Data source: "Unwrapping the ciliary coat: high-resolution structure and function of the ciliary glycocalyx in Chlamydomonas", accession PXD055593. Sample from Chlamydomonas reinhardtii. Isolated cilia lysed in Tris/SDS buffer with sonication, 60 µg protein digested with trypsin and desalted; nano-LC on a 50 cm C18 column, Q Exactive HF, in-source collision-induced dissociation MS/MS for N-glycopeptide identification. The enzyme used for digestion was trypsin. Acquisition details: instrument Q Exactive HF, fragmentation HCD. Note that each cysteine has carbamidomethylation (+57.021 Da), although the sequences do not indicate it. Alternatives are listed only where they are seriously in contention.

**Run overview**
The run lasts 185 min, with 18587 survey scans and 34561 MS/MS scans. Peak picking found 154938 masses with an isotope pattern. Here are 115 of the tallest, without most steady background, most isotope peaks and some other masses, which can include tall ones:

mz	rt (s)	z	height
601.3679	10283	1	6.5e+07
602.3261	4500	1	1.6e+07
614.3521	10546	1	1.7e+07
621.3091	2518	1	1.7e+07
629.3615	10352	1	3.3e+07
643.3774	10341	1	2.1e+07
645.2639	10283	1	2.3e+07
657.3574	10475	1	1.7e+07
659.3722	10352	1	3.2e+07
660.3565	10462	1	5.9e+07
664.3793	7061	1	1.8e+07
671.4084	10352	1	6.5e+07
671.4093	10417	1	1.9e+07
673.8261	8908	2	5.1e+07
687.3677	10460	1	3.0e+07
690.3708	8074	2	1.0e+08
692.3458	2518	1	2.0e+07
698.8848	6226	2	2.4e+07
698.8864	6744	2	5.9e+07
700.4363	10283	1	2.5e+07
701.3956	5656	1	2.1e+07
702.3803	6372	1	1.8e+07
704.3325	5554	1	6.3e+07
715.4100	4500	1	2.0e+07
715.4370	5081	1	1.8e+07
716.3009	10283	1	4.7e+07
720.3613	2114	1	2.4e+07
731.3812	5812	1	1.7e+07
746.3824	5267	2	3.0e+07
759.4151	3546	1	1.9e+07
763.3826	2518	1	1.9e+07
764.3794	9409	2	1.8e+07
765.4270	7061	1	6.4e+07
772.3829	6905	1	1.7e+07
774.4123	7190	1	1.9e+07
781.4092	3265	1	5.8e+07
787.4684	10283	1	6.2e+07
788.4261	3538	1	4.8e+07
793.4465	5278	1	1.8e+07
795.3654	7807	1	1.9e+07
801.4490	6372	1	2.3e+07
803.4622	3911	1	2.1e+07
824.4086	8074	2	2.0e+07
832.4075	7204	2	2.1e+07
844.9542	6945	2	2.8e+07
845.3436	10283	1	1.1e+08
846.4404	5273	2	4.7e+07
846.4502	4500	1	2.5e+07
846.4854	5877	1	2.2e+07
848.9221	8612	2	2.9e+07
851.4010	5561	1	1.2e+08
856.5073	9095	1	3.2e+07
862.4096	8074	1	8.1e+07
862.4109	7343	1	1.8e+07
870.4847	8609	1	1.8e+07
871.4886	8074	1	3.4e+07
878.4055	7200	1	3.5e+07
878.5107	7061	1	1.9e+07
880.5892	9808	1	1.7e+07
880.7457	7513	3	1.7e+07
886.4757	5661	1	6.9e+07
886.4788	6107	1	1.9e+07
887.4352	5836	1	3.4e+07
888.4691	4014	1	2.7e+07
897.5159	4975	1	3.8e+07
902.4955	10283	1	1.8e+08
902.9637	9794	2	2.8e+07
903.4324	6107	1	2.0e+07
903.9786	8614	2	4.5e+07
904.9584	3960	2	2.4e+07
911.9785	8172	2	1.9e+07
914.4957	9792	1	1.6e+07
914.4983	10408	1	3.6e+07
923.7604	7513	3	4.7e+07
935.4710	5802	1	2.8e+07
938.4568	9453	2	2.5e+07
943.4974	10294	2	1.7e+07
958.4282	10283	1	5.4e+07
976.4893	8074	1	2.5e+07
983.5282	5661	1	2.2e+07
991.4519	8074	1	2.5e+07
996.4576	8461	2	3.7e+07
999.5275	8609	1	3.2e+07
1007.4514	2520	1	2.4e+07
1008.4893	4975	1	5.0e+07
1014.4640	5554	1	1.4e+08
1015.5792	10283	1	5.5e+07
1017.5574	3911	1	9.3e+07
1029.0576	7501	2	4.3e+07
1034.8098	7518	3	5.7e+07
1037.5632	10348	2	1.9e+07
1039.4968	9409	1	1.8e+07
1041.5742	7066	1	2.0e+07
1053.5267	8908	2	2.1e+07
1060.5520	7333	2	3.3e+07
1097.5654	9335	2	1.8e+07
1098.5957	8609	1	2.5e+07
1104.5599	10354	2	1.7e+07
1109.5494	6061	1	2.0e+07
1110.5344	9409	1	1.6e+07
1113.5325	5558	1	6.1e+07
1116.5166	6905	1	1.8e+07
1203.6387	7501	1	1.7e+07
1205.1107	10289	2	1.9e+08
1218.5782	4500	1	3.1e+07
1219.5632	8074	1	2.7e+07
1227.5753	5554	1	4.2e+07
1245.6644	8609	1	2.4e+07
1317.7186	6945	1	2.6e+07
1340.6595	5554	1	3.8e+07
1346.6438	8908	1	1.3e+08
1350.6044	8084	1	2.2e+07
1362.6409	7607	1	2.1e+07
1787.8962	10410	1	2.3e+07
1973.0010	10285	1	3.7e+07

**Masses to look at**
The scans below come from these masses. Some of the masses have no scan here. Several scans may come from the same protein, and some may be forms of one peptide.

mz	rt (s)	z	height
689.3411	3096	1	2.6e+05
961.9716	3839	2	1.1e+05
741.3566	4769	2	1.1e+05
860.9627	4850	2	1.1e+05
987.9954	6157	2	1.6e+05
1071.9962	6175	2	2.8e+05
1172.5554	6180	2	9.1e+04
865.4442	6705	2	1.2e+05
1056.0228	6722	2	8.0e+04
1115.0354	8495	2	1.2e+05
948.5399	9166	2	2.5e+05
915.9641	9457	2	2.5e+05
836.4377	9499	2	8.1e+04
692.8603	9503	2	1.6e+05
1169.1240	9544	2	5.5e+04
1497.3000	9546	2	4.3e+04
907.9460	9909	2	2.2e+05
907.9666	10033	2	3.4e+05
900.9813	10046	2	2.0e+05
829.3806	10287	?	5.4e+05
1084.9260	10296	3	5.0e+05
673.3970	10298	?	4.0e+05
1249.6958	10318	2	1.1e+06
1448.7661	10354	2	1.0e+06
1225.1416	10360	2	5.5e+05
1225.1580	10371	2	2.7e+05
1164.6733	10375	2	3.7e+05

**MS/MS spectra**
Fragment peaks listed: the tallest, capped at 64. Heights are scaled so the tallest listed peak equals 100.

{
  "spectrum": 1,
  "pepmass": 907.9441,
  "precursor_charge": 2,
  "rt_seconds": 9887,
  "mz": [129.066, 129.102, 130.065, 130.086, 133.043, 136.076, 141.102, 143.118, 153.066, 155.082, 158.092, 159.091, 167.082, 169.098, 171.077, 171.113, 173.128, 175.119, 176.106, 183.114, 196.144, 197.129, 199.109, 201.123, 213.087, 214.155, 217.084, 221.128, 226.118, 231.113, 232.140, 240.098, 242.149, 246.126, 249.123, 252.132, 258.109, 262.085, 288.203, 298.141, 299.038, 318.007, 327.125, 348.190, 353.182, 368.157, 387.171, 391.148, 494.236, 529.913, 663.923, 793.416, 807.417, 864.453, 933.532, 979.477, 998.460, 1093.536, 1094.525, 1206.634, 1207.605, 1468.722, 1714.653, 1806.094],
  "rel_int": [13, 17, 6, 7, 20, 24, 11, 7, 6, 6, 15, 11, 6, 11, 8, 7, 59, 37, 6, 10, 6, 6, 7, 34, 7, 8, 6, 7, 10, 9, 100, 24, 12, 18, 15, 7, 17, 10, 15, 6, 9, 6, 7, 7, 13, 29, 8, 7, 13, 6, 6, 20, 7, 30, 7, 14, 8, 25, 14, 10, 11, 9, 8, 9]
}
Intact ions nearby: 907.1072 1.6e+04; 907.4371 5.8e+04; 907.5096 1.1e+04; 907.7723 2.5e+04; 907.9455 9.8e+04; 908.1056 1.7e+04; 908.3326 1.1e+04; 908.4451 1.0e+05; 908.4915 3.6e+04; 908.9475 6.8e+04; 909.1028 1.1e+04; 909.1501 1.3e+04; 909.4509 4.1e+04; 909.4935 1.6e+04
First choice: SLFTCLNDASLVFDGR (prob. 0.99)
From: Cilia- and flagella-associated protein 61 (CFAP61, A8IF44)
Assigned peaks: 133.04 imm. C(cam), 158.09 y1-NH3, 173.13 a2, 175.12 y1, 183.11 b2-H2O, 201.12 b2, 221.13 int FT-CO, 231.11 int FT-H2O, 232.14 y2, 249.12 int FT, 262.09 int TC, 348.19 b3, 494.24 y4, 793.42 y7, 864.45 y8, 979.48 y9, 1093.54 y10, 1206.63 y11, 1468.72 b13

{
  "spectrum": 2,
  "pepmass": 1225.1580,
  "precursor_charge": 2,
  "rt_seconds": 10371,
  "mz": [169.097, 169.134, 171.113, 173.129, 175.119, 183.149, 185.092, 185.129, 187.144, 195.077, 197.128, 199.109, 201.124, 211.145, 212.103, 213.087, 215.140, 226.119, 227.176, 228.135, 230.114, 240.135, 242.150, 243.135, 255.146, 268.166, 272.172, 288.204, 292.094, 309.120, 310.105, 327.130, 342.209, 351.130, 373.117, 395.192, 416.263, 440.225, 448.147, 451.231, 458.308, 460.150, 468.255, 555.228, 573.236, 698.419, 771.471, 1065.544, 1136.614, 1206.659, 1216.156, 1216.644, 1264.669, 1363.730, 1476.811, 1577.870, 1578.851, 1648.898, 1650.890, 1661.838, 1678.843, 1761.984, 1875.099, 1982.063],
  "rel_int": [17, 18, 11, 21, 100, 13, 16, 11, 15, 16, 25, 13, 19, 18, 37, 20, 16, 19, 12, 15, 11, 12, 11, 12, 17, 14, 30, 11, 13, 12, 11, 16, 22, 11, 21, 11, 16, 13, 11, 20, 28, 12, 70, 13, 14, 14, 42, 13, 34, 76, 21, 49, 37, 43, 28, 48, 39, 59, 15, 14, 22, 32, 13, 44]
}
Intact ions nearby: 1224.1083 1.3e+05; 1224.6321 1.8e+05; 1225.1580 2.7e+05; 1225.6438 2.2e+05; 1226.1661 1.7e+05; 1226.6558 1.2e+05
First choice: RPVDGSGPLGEVLASAGDIAEGLLR (prob. 0.90)
From: Central pair complex 1 (CPC1, Q6J4H1)
Assigned peaks: 175.12 y1, 212.10 int ASA-H2O, 230.11 int ASA, 268.17 int GPL, 288.20 y2, 451.23 b4-NH3, 458.31 y4, 468.26 b4, 771.47 y7, 1065.54 b11, 1216.16 precursor-H2O++, 1216.64 precursor-NH3++, 1661.84 b18-NH3, 1678.84 b18, 1982.06 y21

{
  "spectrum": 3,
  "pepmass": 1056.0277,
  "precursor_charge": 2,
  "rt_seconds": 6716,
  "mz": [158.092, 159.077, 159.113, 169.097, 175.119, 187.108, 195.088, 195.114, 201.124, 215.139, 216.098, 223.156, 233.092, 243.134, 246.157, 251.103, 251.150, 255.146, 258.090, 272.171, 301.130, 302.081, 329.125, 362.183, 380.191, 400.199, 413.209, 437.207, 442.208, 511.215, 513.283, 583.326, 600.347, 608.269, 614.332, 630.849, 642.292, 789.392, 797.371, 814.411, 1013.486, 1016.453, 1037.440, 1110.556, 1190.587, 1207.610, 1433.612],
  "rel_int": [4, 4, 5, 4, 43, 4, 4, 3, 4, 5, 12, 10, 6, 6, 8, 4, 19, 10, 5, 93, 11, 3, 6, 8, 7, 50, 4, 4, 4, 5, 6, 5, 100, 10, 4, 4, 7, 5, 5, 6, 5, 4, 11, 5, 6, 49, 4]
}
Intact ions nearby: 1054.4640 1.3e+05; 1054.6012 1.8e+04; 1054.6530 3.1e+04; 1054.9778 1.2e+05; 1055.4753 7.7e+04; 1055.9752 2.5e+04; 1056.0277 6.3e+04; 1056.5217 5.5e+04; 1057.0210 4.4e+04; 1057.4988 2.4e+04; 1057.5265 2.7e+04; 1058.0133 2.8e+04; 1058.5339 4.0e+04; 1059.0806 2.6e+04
First choice: VYHLEFDPPPSNDPGLSAR (prob. 0.90)
From: Central pair complex 1 (CPC1, Q6J4H1)
Assigned peaks: 158.09 y1-NH3, 159.08 int SA, 175.12 y1, 195.11 int PP, 201.12 int LS, 215.14 int LE-CO, 223.16 int HL-CO, 243.13 int LE, 246.16 y2, 251.15 int HL, 301.13 int YH, 362.18 int HLE-H2O, 380.19 int HLE, 400.20 b3, 511.22 int PPSND, 513.28 b4, 583.33 y6-NH3, 600.35 y6, 608.27 int PPPSND, 789.39 b6, 1110.56 y11, 1190.59 y12-NH3, 1207.61 y12

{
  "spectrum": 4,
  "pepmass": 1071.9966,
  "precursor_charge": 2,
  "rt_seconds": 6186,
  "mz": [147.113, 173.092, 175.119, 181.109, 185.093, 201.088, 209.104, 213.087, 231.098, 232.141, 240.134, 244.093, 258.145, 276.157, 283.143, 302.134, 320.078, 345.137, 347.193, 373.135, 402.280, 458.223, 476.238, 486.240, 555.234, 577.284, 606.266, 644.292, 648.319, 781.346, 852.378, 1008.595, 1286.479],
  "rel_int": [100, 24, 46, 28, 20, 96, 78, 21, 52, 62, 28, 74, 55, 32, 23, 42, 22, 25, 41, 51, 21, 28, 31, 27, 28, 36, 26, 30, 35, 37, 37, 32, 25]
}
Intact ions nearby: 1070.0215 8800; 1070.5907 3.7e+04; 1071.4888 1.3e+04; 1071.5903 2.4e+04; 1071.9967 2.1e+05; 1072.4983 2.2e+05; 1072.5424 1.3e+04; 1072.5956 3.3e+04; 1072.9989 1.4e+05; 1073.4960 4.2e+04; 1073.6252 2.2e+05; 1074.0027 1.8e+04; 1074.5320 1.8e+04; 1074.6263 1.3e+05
First choice: GDAEISAHAETEAAAAATEAEK (prob. 0.99)
From: Central pair complex 1 (CPC1, Q6J4H1)
Assigned peaks: 147.11 y1, 173.09 int AT, 181.11 int AH-CO, 201.09 int AE, 209.10 int AH, 213.09 int ET-H2O, 231.10 int ET, 244.09 b3, 258.15 y2-H2O, 276.16 y2, 302.13 int AET, 347.19 y3, 373.14 b4, 458.22 y4-H2O, 476.24 y4, 555.23 b6-H2O, 577.28 y5, 606.27 b12++, 644.29 b7, 648.32 y6, 781.35 b8, 852.38 b9

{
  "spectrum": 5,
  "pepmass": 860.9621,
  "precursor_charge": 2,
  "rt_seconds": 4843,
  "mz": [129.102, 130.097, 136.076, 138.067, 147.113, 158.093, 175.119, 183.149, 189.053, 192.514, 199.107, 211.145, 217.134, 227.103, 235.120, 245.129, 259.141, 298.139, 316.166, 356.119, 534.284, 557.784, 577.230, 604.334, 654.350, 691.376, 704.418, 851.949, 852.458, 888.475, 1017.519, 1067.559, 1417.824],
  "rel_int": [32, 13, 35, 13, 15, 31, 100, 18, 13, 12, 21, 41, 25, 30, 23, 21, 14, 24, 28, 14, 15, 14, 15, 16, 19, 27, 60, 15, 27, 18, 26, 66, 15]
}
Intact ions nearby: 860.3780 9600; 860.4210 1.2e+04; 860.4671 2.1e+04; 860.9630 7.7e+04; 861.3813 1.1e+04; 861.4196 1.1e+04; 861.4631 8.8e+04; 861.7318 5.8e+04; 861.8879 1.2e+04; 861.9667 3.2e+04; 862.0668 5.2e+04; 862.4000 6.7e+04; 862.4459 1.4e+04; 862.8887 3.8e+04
First choice: LPEASRPHEPFALTR (prob. 0.99)
From: Cilia- and flagella-associated protein 61 (CFAP61, A8IF44)
Assigned peaks: 158.09 y1-NH3, 175.12 y1, 183.15 a2, 199.11 int PE-CO, 211.15 b2, 217.13 int PF-CO, 227.10 int PE, 235.12 int PH, 245.13 int PF, 259.14 y2-NH3, 298.14 int PEA, 316.17 int PFA, 534.28 y9++, 557.78 b10++, 654.35 b6, 691.38 y12++, 704.42 y6, 851.95 precursor-H2O++, 852.46 precursor-NH3++, 888.48 b8, 1017.52 b9, 1067.56 y9

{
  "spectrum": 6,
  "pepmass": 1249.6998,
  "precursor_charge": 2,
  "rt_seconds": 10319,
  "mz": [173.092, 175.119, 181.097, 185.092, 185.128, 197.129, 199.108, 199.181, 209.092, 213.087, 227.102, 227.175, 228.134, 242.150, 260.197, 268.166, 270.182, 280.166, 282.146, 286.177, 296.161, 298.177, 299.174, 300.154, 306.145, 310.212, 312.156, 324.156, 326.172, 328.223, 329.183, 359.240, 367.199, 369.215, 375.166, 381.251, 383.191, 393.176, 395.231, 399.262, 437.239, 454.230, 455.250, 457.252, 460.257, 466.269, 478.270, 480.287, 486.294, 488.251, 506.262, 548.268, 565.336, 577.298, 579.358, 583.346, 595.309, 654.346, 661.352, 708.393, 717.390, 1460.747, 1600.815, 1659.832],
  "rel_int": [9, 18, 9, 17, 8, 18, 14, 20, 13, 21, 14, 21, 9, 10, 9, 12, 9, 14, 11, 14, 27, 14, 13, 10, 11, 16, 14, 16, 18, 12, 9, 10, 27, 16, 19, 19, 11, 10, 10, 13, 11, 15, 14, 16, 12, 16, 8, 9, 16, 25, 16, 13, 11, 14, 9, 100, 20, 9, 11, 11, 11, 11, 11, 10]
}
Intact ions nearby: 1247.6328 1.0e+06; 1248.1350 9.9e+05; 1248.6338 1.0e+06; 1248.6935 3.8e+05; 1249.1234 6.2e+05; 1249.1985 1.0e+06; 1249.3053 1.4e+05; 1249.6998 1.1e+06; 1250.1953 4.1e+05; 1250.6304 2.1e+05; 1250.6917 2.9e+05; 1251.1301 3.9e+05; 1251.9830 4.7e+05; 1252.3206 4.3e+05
First choice: EPPSLALPDVAAPDLLSGAVPPELK with an M+2 precursor (prob. 0.90)
From: Central pair complex 1 (CPC1, Q6J4H1)
Assigned peaks: 199.11 a2, 209.09 b2-H2O, 227.10 b2, 228.13 int GAV, 242.15 int VAA, 260.20 y2, 268.17 int AVP, 280.17 int PSL-H2O, 282.15 int PPS, 296.16 a3, 298.18 int PSL, 306.15 b3-H2O, 312.16 int PDV, 324.16 b3, 326.17 int LPD, 329.18 int LSGA, 369.22 int PSLA, 383.19 int PDVA, 393.18 b4-H2O, 395.23 int PPSL, 437.24 int PPEL, 454.23 int PDVAA, 466.27 int PPSLA, 486.29 y4, 506.26 b5-H2O, 565.34 y5-H2O, 577.30 b6-H2O, 583.35 y5, 595.31 b6, 708.39 b7

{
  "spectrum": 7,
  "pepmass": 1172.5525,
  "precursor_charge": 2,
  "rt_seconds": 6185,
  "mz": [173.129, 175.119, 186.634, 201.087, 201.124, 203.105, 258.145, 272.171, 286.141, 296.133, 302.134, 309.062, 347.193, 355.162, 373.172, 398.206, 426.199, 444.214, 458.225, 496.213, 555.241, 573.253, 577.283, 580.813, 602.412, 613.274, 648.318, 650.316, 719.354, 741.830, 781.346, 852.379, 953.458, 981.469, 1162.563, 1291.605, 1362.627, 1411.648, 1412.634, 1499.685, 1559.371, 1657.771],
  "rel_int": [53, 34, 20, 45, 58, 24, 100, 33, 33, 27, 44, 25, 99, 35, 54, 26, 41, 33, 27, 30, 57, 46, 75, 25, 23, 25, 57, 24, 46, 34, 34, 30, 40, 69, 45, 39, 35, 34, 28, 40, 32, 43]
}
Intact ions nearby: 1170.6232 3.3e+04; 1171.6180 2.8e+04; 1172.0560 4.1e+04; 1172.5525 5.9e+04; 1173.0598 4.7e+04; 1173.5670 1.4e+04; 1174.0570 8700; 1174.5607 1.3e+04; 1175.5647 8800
First choice: SLGDAEISAHAETEAAAAATEAEK with an M+1 precursor (prob. 0.99)
From: Central pair complex 1 (CPC1, Q6J4H1)
Assigned peaks: 173.13 a2, 201.09 int AE, 201.12 b2, 258.15 b3, 286.14 int LGD, 302.13 int AET, 347.19 y3, 355.16 b4-H2O, 373.17 b4, 426.20 b5-H2O, 444.21 b5, 458.23 y4-H2O, 555.24 b6-H2O, 573.25 b6, 577.28 y5, 648.32 y6, 719.35 y7, 741.83 b15++, 981.47 b10, 1162.56 y12, 1291.61 y13, 1362.63 y14, 1411.65 b14, 1499.69 y15, 1657.77 y17

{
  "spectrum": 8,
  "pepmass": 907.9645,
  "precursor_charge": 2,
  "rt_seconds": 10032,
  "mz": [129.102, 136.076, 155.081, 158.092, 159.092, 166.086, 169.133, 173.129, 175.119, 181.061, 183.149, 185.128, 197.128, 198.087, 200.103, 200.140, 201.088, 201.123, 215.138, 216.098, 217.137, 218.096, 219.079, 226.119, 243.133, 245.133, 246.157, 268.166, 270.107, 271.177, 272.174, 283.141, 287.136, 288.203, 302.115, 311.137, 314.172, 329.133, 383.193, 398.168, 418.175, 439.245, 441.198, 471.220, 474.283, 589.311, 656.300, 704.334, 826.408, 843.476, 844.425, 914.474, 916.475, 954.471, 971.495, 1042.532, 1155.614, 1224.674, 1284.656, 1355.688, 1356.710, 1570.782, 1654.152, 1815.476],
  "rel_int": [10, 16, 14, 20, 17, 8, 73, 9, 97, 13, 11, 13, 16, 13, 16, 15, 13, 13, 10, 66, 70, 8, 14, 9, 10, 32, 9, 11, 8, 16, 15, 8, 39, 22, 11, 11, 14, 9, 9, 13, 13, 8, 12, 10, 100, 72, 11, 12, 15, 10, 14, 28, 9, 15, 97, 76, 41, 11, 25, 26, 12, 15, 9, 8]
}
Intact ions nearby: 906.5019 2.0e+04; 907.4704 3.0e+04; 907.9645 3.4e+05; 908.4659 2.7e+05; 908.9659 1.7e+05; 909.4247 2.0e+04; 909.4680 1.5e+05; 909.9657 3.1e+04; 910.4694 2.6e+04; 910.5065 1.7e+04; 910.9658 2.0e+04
First choice: LMSQAELAGPLDDWLR (prob. 0.99)
From: Central pair complex 1 (CPC1, Q6J4H1)
Assigned peaks: 155.08 int GP, 158.09 y1-NH3, 159.09 imm. W, 175.12 y1, 185.13 int LA, 198.09 int SQ-H2O, 200.10 int QA, 201.09 int AE, 215.14 int EL-CO, 216.10 int SQ, 217.14 a2, 219.08 int MS, 226.12 int AGP, 243.13 int EL, 245.13 b2, 268.17 int GPL, 271.18 y2-NH3, 287.14 int SQA, 288.20 y2, 302.12 int DW, 314.17 int AEL, 383.19 int GPLD, 418.18 int MSQA, 441.20 int PLDD, 474.28 y3, 589.31 y4, 704.33 y5, 826.41 b8-H2O, 844.43 b8, 914.47 y7, 954.47 y8-NH3, 971.50 y8, 1042.53 y9, 1155.61 y10, 1284.66 y11, 1355.69 y12, 1570.78 y14

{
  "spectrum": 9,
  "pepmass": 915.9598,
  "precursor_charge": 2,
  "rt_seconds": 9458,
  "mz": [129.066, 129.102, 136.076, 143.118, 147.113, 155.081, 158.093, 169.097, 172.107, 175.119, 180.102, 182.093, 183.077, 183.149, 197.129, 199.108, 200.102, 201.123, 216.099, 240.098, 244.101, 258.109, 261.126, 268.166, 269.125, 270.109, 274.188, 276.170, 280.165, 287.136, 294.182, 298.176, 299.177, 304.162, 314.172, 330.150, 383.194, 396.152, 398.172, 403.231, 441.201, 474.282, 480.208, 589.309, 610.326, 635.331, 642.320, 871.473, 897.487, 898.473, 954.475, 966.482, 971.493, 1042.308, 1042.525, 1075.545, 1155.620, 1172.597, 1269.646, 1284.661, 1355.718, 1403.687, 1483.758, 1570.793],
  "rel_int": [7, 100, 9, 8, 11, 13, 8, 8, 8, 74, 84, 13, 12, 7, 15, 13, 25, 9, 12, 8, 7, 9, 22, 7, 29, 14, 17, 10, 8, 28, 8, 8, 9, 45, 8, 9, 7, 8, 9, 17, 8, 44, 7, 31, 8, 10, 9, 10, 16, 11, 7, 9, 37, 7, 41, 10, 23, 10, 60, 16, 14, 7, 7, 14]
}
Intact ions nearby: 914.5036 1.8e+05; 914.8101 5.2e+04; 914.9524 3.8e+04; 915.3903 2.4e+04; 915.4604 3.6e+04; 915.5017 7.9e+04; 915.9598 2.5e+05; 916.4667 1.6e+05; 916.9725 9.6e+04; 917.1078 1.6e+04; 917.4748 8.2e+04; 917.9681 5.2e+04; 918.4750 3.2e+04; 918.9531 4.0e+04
Against scan 8, this peptide measures about 15.99 Da heavier. The peaks in common include scan 8's y1, y3, y4, y8, y9, y10, y11 and y14. Moved by the same mass: scan 8's b2 to 261.13.
First choice: LM[Oxidation]SQAELAGPLDDWLR (prob. 0.99)
From: Central pair complex 1 (CPC1, Q6J4H1)
Assigned peaks: 158.09 y1-NH3, 175.12 y1, 197.13 b2-CH4SO, 261.13 b2, 268.17 int GPL, 269.13 int SQA-H2O, 287.14 int SQA, 314.17 int AEL, 330.15 b3-H2O, 383.19 int GPLD, 441.20 int PLDD, 474.28 y3, 589.31 y4, 954.48 y8-NH3, 971.49 y8, 1042.53 y9, 1155.62 y10, 1284.66 y11, 1483.76 y13, 1570.79 y14

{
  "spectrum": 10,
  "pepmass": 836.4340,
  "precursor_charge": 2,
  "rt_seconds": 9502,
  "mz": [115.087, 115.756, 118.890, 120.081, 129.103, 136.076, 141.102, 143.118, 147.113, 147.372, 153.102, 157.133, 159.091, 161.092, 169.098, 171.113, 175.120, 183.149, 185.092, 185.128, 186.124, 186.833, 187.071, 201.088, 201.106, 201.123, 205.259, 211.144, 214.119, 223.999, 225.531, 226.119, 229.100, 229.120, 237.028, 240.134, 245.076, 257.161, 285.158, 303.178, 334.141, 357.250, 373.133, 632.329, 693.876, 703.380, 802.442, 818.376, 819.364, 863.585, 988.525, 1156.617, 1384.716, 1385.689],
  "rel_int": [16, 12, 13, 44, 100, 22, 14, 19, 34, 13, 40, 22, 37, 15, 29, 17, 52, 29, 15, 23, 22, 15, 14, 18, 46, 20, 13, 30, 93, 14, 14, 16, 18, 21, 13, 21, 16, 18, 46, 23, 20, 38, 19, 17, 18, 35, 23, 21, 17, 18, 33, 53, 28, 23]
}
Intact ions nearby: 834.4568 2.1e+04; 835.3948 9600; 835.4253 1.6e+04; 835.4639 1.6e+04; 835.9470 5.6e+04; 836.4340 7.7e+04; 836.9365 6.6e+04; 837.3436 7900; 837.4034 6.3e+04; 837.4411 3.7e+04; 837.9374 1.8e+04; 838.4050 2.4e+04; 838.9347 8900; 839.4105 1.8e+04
First choice: TSVPMPAWVASLEQR (prob. 0.99)
From: Central pair complex 1 (CPC1, Q6J4H1)
Assigned peaks: 159.09 imm. W, 161.09 a2, 175.12 y1, 303.18 y2, 632.33 y5, 703.38 y6, 802.44 y7, 988.53 y8, 1156.62 y10, 1384.72 y12

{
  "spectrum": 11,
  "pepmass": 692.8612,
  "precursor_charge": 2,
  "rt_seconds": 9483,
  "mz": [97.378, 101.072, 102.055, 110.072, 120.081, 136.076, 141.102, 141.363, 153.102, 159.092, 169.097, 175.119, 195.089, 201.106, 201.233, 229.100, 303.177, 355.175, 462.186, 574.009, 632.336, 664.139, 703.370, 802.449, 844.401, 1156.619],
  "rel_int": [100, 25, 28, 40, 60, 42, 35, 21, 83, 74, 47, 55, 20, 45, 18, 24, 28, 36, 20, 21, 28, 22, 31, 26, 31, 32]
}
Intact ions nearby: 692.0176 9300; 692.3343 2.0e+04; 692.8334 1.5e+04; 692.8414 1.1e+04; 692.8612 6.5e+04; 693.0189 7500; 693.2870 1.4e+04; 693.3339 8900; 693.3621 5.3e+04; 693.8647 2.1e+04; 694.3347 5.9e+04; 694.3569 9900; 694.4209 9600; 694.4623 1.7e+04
Relative to scan 10, this peptide measures about 287.15 Da lighter. The peaks in common include that scan's y1, y2, y5, y6, y7 and y10.
First choice: PMPAWVASLEQR (prob. 0.99)
From: Central pair complex 1 (CPC1, Q6J4H1)
Assigned peaks: 101.07 imm. Q, 102.06 imm. E, 159.09 imm. W, 175.12 y1, 201.11 a2, 229.10 b2, 303.18 y2, 355.18 int PAW, 632.34 y5, 703.37 y6, 802.45 y7, 1156.62 y10

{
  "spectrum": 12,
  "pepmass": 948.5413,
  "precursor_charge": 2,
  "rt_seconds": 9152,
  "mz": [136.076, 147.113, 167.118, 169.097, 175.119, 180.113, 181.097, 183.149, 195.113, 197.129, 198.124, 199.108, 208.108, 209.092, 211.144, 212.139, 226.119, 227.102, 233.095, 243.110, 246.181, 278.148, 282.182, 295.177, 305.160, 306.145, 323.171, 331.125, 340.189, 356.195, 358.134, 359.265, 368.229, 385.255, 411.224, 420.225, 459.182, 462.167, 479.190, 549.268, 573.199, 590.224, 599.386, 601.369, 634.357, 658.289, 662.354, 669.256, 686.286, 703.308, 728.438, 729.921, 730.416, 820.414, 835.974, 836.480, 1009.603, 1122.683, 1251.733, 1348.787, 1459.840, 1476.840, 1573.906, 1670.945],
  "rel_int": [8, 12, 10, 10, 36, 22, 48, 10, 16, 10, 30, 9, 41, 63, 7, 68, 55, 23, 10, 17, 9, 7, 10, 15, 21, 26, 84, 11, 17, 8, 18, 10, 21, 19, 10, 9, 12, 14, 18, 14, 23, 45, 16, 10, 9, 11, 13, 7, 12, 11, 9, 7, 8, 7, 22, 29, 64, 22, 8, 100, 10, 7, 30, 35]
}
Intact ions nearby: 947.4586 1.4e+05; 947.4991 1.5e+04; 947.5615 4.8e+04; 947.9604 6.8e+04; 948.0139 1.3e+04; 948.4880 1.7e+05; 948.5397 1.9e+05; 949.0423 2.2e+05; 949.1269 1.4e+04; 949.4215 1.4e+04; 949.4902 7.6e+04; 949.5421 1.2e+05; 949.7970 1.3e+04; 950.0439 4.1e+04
First choice: QPPPQPELPAIETLPLR (prob. 0.99)
From: Central pair complex 1 (CPC1, Q6J4H1)
Assigned peaks: 167.12 int PP-CO, 169.10 int PA, 175.12 y1, 183.15 int LP-CO, 195.11 int PP, 198.12 a2, 199.11 int PE-CO, 208.11 b2-H2O, 209.09 b2-NH3, 211.14 int LP, 226.12 b2, 227.10 int PE, 282.18 int LPA, 295.18 a3, 305.16 b3-H2O, 306.15 b3-NH3, 323.17 b3, 340.19 int PEL, 368.23 y3-NH3, 385.26 y3, 411.22 int ELPA, 420.23 b4, 549.27 int PPQPE, 599.39 y5, 662.35 int PPQPEL, 728.44 y6, 729.92 y13-H2O++, 730.42 y13-NH3++, 835.97 y15++, 836.48 y15++ isotope, 1009.60 y9, 1122.68 y10, 1251.73 y11, 1348.79 y12, 1476.84 y13, 1573.91 y14, 1670.95 y15

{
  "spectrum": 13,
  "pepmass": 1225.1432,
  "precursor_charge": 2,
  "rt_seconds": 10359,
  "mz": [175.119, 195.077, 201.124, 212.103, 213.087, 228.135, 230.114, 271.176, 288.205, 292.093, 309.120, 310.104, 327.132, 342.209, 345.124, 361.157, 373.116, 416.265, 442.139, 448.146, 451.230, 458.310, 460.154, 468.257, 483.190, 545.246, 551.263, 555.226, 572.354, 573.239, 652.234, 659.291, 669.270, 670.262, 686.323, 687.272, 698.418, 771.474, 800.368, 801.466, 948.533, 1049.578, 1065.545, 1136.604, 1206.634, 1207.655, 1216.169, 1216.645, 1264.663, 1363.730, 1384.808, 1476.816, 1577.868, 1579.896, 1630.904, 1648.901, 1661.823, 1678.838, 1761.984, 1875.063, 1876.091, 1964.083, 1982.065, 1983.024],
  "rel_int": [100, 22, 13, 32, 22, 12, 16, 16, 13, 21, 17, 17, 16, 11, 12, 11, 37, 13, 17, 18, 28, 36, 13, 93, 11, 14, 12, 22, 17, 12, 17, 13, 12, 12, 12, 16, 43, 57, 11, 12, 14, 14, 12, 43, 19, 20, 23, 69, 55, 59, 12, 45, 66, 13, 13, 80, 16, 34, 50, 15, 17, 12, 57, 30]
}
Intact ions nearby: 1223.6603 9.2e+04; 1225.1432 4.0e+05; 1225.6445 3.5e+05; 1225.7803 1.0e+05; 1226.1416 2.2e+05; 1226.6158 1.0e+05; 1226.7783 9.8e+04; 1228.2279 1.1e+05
Same precursor as scan 2 and at about the same time. Shared peaks include that scan's b4, b11, b18, y1, y2, y4, y7 and y21.
First choice: RPVDGSGPLGEVLASAGDIAEGLLR (prob. 0.90)
From: Central pair complex 1 (CPC1, Q6J4H1)
Assigned peaks: 175.12 y1, 230.11 int ASA, 271.18 y2-NH3, 288.21 y2, 451.23 b4-NH3, 458.31 y4, 468.26 b4, 771.47 y7, 1065.55 b11, 1216.17 precursor-H2O++, 1216.65 precursor-NH3++, 1661.82 b18-NH3, 1678.84 b18, 1982.07 y21
Likely co-fragmented peptide: NPDCSLLATLVQSTFTQGVQLR/2 at m/z 1224.63, with 212.10 b2, 327.13 b3, 416.27 y3, 572.35 y5, 800.37 b7, 948.53 y8, 1049.58 y9, 1136.60 y10, 1264.66 y11, 1363.73 y12, 1476.82 y13, 1577.87 y14, 1648.90 y15, 1761.98 y16, 1875.06 y17

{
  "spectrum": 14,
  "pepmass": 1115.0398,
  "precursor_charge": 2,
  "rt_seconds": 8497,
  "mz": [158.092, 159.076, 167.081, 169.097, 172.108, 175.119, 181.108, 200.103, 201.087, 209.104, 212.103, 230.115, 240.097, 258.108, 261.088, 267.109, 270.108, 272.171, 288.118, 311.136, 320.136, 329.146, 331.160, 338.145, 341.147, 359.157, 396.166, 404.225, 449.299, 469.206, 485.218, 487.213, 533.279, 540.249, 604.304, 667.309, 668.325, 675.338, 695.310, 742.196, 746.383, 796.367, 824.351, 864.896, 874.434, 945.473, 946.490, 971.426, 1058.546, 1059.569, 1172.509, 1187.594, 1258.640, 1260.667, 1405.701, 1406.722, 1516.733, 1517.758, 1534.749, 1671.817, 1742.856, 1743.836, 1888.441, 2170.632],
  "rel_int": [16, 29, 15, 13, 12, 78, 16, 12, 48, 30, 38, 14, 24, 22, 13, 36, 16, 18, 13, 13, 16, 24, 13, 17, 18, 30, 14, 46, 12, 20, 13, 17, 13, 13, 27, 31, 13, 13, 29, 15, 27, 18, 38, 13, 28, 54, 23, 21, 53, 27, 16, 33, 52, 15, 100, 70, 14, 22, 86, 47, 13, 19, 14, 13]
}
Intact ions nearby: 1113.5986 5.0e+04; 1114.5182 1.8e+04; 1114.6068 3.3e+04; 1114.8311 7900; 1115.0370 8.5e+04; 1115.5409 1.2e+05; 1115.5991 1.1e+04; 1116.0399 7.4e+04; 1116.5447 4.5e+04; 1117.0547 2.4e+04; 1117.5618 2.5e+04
First choice: ASAEQAHEFAELAQAAAESAAR (prob. 0.99)
From: Central pair complex 1 (CPC1, Q6J4H1)
Assigned peaks: 158.09 y1-NH3, 159.08 b2, 172.11 int QA-CO, 175.12 y1, 181.11 int AH-CO, 200.10 int QA, 201.09 int AE, 209.10 int AH, 212.10 b3-H2O, 230.12 b3, 240.10 int EQ-H2O, 258.11 int EQ, 267.11 int HE, 270.11 int SAE-H2O, 288.12 int SAE, 311.14 int AEQ-H2O, 320.14 int AHE-H2O, 329.15 int AEQ, 331.16 a4, 338.15 int AHE, 341.15 b4-H2O, 359.16 b4, 404.23 y4, 469.21 b5-H2O, 485.22 int AHEF, 487.21 b5, 540.25 b6-H2O, 604.30 y6, 675.34 y7, 695.31 b7, 746.38 y8, 824.35 b8, 874.43 y9, 945.47 y10, 971.43 b9, 1058.55 y11, 1187.59 y12, 1258.64 y13, 1405.70 y14, 1516.73 y15-H2O, 1534.75 y15, 1671.82 y16, 1742.86 y17

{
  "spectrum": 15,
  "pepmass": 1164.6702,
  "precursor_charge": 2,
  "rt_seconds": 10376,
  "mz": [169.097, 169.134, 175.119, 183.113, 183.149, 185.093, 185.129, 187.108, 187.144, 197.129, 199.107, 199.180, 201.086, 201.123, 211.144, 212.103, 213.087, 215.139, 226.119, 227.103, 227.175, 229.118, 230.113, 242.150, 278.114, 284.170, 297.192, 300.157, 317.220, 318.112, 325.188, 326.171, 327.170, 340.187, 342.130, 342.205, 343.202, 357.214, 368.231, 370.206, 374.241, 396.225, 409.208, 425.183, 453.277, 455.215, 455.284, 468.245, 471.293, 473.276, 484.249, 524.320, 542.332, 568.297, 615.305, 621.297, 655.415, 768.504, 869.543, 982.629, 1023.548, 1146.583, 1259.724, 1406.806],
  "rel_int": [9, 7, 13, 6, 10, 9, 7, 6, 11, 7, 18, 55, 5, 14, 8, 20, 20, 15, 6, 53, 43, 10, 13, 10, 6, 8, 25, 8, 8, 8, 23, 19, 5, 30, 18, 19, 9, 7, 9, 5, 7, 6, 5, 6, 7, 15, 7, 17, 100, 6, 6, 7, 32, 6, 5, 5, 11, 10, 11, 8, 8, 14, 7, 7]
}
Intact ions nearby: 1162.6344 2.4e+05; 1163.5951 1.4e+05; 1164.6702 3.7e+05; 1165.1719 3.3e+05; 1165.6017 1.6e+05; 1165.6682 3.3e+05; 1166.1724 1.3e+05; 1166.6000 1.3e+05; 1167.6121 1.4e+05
First choice: LLLDPELQFNYLTLLAPGGIK (prob. 0.99)
From: Cilia- and flagella-associated protein 61 (CFAP61, A8IF44)
Assigned peaks: 199.18 a2, 212.10 int PGG, 226.12 int APG, 227.18 b2, 317.22 y3, 325.19 int PGGI, 326.17 int LDP, 340.19 int PEL, 342.13 int DPE, 342.21 int LLD, 357.21 y4-NH3, 374.24 y4, 425.18 int FNY, 455.22 int LDPE, 455.28 b4, 468.25 int PELQ, 471.29 y5, 542.33 y6, 655.42 y7, 768.50 y8, 869.54 y9, 982.63 y10, 1259.72 y12, 1406.81 y13

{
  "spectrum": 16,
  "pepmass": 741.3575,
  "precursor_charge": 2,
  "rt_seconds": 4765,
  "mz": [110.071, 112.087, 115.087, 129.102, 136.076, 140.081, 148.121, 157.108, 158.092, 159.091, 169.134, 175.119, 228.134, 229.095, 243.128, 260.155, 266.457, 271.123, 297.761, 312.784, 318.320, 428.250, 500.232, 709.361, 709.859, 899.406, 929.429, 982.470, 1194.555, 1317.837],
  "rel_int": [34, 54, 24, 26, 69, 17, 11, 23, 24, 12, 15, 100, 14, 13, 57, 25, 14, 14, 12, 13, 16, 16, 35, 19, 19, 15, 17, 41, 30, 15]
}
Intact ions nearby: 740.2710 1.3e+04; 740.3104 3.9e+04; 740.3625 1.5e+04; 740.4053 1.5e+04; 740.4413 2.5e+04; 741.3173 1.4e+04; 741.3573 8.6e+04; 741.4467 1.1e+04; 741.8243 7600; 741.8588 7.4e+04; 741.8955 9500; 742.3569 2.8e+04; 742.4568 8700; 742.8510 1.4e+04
First choice: RMPDAMINNYTR (prob. 0.90)
From: Central pair complex 1 (CPC1, Q6J4H1)
Assigned peaks: 112.09 imm. R-NH3, 136.08 imm. Y, 157.11 y1-H2O, 158.09 y1-NH3, 175.12 y1, 228.13 int IN, 260.16 a2, 271.12 b2-NH3, 500.23 b4, 929.43 b8, 982.47 y8, 1194.56 y10

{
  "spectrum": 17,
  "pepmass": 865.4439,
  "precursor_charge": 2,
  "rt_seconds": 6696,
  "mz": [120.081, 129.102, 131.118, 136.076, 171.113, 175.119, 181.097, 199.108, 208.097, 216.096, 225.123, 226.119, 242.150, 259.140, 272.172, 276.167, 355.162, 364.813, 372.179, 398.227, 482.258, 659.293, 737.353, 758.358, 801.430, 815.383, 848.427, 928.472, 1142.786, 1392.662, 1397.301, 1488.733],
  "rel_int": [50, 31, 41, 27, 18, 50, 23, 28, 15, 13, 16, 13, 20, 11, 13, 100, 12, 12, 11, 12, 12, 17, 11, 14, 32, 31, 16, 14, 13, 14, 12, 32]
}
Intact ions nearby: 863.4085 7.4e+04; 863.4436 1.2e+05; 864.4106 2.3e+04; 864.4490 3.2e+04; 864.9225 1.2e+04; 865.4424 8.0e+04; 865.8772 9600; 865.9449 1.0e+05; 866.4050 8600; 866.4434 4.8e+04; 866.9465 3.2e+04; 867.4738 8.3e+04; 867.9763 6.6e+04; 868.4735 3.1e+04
First choice: LQPTFTNLGVHMDTR (prob. 0.99)
From: Central pair complex 1 (CPC1, Q6J4H1)
Assigned peaks: 120.08 imm. F, 171.11 int LG, 175.12 y1, 181.10 int PT-H2O, 199.11 int PT, 216.10 int TN, 225.12 b2-NH3, 226.12 int QP, 242.15 b2, 259.14 y2-NH3, 276.17 y2, 659.29 y5, 758.36 y6, 815.38 y7, 928.47 y8, 1488.73 y13

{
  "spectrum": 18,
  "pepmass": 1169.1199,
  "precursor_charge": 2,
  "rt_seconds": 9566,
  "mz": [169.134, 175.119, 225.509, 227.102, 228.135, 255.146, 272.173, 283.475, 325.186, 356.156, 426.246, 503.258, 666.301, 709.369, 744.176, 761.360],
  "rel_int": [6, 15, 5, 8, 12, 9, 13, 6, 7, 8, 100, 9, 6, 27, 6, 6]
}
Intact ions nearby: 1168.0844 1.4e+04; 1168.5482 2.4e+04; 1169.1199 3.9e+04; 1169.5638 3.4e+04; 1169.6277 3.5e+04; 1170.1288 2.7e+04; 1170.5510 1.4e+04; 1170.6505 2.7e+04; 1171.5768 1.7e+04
First choice: VQPVGPELHASATLIDPADPGPR (prob. 0.90)
From: Cilia- and flagella-associated protein 61 (CFAP61, A8IF44)
Assigned peaks: 175.12 y1, 227.10 int PE, 228.14 b2, 255.15 y2-NH3, 272.17 y2, 325.19 b3, 426.25 y4, 709.37 y7

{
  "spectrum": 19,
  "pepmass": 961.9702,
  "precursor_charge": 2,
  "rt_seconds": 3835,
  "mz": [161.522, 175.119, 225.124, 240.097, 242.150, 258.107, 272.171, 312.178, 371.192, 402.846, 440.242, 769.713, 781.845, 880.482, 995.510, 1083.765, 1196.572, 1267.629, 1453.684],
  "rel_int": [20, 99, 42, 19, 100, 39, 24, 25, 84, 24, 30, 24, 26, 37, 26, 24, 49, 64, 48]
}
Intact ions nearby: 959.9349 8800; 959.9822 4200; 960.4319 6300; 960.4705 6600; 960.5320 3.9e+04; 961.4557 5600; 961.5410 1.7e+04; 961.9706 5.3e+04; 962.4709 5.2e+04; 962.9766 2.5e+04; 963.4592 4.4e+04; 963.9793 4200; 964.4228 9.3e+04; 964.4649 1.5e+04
First choice: LQEVADASNDAQQIQHR (prob. 0.99)
From: Central pair complex 1 (CPC1, Q6J4H1)
Assigned peaks: 175.12 y1, 225.12 b2-NH3, 240.10 int QE-H2O, 242.15 b2, 258.11 int QE, 312.18 y2, 371.19 b3, 440.24 y3, 880.48 y7, 995.51 y8, 1196.57 y10, 1267.63 y11, 1453.68 y13

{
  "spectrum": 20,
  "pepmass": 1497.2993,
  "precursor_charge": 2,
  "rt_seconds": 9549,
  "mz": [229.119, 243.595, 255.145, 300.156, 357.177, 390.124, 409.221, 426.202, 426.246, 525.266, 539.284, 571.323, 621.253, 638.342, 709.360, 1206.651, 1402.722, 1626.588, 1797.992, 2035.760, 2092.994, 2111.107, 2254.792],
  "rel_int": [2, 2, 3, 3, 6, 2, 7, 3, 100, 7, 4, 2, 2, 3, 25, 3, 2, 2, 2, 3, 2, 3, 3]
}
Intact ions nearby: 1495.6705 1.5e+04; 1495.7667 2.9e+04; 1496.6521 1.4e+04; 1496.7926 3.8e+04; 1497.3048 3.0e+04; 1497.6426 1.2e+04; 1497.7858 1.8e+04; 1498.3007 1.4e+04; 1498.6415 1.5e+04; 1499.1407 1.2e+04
First choice: DLAGLSVVQPVGPELHASATLIDPADPGPR with an M+1 precursor (prob. 0.60)
From: Cilia- and flagella-associated protein 61 (CFAP61, A8IF44), if the peptide is right
Assigned peaks: 229.12 b2, 255.15 y2-NH3, 300.16 b3, 357.18 b4, 409.22 y4-NH3, 426.25 y4, 539.28 b6-H2O, 638.34 b7-H2O, 709.36 y7

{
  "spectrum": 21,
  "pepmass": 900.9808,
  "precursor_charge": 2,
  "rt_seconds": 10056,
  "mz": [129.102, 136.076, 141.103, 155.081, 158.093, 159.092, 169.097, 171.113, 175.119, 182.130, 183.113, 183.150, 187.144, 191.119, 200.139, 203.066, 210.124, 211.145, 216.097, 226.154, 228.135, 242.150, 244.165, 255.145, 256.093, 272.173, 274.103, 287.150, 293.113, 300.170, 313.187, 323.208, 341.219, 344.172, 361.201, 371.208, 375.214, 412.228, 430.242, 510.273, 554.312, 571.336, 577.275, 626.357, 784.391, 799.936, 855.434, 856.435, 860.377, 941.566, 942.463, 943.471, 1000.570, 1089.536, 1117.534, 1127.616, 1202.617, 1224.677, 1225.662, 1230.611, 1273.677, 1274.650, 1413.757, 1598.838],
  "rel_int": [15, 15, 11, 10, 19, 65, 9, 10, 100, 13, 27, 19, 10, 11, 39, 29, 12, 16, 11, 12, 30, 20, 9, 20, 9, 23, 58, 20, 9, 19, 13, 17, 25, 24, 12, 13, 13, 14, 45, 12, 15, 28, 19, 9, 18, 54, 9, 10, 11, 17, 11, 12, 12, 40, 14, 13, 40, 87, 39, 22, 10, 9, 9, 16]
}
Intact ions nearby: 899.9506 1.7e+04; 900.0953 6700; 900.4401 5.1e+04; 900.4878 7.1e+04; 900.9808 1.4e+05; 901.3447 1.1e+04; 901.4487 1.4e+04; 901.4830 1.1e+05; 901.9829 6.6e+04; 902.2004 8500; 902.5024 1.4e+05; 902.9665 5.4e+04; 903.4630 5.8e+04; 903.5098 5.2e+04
First choice: QVLWALFSAPAADGTPR with an M+1 precursor (prob. 0.99)
From: Central pair complex 1 (CPC1, Q6J4H1)
Assigned peaks: 158.09 y1-NH3, 159.09 imm. W, 175.12 y1, 200.14 a2, 210.12 b2-H2O, 228.14 b2, 255.15 y2-NH3, 256.09 int DGT-H2O, 272.17 y2, 274.10 int DGT, 323.21 b3-H2O, 341.22 b3, 371.21 int LWA, 412.23 y4-H2O, 430.24 y4, 510.27 b4-NH3, 784.39 y8, 855.43 y9, 856.44 y9 isotope, 942.46 y10, 943.47 y10 isotope, 1089.54 y11, 1202.62 y12

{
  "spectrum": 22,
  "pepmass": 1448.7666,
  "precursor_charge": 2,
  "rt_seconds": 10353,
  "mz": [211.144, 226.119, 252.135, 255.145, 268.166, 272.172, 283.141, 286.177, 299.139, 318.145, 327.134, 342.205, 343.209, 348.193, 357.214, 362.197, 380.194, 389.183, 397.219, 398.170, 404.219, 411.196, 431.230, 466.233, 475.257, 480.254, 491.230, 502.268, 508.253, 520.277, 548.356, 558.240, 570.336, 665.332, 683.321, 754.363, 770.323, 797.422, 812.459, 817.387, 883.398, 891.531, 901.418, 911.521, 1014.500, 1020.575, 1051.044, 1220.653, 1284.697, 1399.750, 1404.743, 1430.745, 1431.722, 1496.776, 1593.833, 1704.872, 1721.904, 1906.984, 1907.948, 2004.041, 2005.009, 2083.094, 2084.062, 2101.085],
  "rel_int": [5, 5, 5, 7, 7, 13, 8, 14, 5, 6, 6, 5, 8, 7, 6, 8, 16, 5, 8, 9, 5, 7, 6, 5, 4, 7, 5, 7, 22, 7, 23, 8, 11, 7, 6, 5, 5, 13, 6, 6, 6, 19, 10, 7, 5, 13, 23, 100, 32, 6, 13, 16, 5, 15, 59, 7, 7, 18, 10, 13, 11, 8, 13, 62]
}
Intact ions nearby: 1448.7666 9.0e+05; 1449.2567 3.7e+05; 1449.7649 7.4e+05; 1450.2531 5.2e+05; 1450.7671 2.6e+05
First choice: TALYYALPPGQQPPDMLEVLEQVAPR (prob. 0.90); TALYAYLPPGQQPPDMLEVLEQVAPR (prob. 0.05)
These differ by one swap of neighbours.
From: Cilia- and flagella-associated protein 61 (CFAP61, A8IF44)
Assigned peaks (first sequence): 211.14 int LP, 226.12 int QP, 252.14 int PPG, 255.15 y2-NH3, 268.17 b3-H2O, 272.17 y2, 283.14 int PGQ, 286.18 b3, 299.14 int YY-CO, 327.13 int YY, 342.21 int LEV, 343.21 y3, 348.19 int ALY, 380.19 int PPGQ, 398.17 int YYA, 411.20 int PGQQ, 431.23 b4-H2O, 508.25 int PPGQQ, 570.34 y5, 665.33 b6-H2O, 797.42 y14++, 812.46 y7, 911.52 y8, 1051.04 y19++, 1284.70 y11, 1399.75 y12, 1496.78 y13, 1593.83 y14, 1704.87 y15-NH3, 1721.90 y15, 1906.98 y17, 2004.04 y18, 2083.09 y19-H2O, 2084.06 y19-NH3, 2101.09 y19

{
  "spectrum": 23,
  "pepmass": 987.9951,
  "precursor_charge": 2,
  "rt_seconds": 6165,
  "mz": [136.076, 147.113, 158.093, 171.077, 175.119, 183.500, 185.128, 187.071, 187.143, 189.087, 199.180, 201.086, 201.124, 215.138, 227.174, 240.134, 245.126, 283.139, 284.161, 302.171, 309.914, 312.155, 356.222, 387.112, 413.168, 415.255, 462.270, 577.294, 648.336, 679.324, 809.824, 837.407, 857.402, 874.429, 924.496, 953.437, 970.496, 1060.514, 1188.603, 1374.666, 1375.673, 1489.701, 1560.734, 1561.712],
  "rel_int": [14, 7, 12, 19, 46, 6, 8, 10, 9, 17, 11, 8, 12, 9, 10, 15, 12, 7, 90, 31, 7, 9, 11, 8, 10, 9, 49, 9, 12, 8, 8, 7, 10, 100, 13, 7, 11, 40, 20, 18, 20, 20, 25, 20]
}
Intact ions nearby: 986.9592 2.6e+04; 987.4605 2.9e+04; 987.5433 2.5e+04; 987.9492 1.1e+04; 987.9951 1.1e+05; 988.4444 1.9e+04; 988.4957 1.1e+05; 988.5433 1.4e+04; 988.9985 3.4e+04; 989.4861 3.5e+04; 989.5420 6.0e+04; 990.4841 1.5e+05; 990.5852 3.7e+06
First choice: STLLADGEKWPEADTVSR (prob. 0.99)
From: Central pair complex 1 (CPC1, Q6J4H1)
Assigned peaks: 158.09 y1-NH3, 171.08 b2-H2O, 175.12 y1, 185.13 int LA, 187.07 int AD, 187.14 int TL-CO, 189.09 b2, 199.18 int LL-CO, 201.09 int EA, 201.12 int TV, 215.14 int TL, 227.17 int LL, 245.13 y2-NH3, 284.16 b3-H2O, 302.17 b3, 413.17 int PEAD, 415.26 b4, 462.27 y4, 577.29 y5, 648.34 y6, 679.32 y12-NH3++, 837.41 y15++, 857.40 y8-NH3, 874.43 y8, 1060.51 y9, 1188.60 y10, 1374.67 y12, 1375.67 y12 isotope, 1489.70 y13, 1560.73 y14

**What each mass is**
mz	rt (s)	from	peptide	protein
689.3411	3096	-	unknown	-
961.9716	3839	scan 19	LQEVADASNDAQQIQHR	CPC1
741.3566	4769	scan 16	RMPDAMINNYTR	CPC1
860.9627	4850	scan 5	LPEASRPHEPFALTR	CFAP61
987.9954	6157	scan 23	STLLADGEKWPEADTVSR	CPC1
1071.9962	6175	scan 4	GDAEISAHAETEAAAAATEAEK	CPC1
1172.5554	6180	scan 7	SLGDAEISAHAETEAAAAATEAEK with an M+1 precursor	CPC1
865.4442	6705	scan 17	LQPTFTNLGVHMDTR	CPC1
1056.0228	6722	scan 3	VYHLEFDPPPSNDPGLSAR	CPC1
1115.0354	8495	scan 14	ASAEQAHEFAELAQAAAESAAR	CPC1
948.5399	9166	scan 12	QPPPQPELPAIETLPLR	CPC1
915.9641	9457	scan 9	LM[Oxidation]SQAELAGPLDDWLR	CPC1
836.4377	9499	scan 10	TSVPMPAWVASLEQR	CPC1
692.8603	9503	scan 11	PMPAWVASLEQR	CPC1
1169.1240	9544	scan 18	VQPVGPELHASATLIDPADPGPR	CFAP61
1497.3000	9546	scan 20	DLAGLSVVQPVGPELHASATLIDPADPGPR with an M+1 precursor (uncertain)	CFAP61, if the peptide is right
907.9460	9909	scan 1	SLFTCLNDASLVFDGR	CFAP61
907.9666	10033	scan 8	LMSQAELAGPLDDWLR	CPC1
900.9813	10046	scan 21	QVLWALFSAPAADGTPR with an M+1 precursor	CPC1
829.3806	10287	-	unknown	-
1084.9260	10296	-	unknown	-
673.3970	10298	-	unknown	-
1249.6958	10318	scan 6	EPPSLALPDVAAPDLLSGAVPPELK with an M+2 precursor	CPC1
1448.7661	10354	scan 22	TALYYALPPGQQPPDMLEVLEQVAPR	CFAP61
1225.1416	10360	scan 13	RPVDGSGPLGEVLASAGDIAEGLLR	CPC1
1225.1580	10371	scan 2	RPVDGSGPLGEVLASAGDIAEGLLR	CPC1
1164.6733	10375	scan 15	LLLDPELQFNYLTLLAPGGIK	CFAP61

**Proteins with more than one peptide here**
- Scans 1, 5, 15, 18 and 22: 5 peptides of Cilia- and flagella-associated protein 61 (CFAP61, A8IF44). These scans cover residues 197-211, 584-609, 659-679, 843-865 and 884-899 of its 1147 residues. Scan 20 may belong here too.
- Scans 2, 3, 4, 6, 7, 8, 9, 10, 11, 12, 13, 14, 16, 17, 19, 21 and 23: 15 peptides of Central pair complex 1 (CPC1, Q6J4H1). These scans cover residues 51-77, 579-595, 851-902, 909-933, 953-974, 1050-1073, 1323-1347, 1356-1370, 1713-1730 and 1749-1765 of its 1929 residues.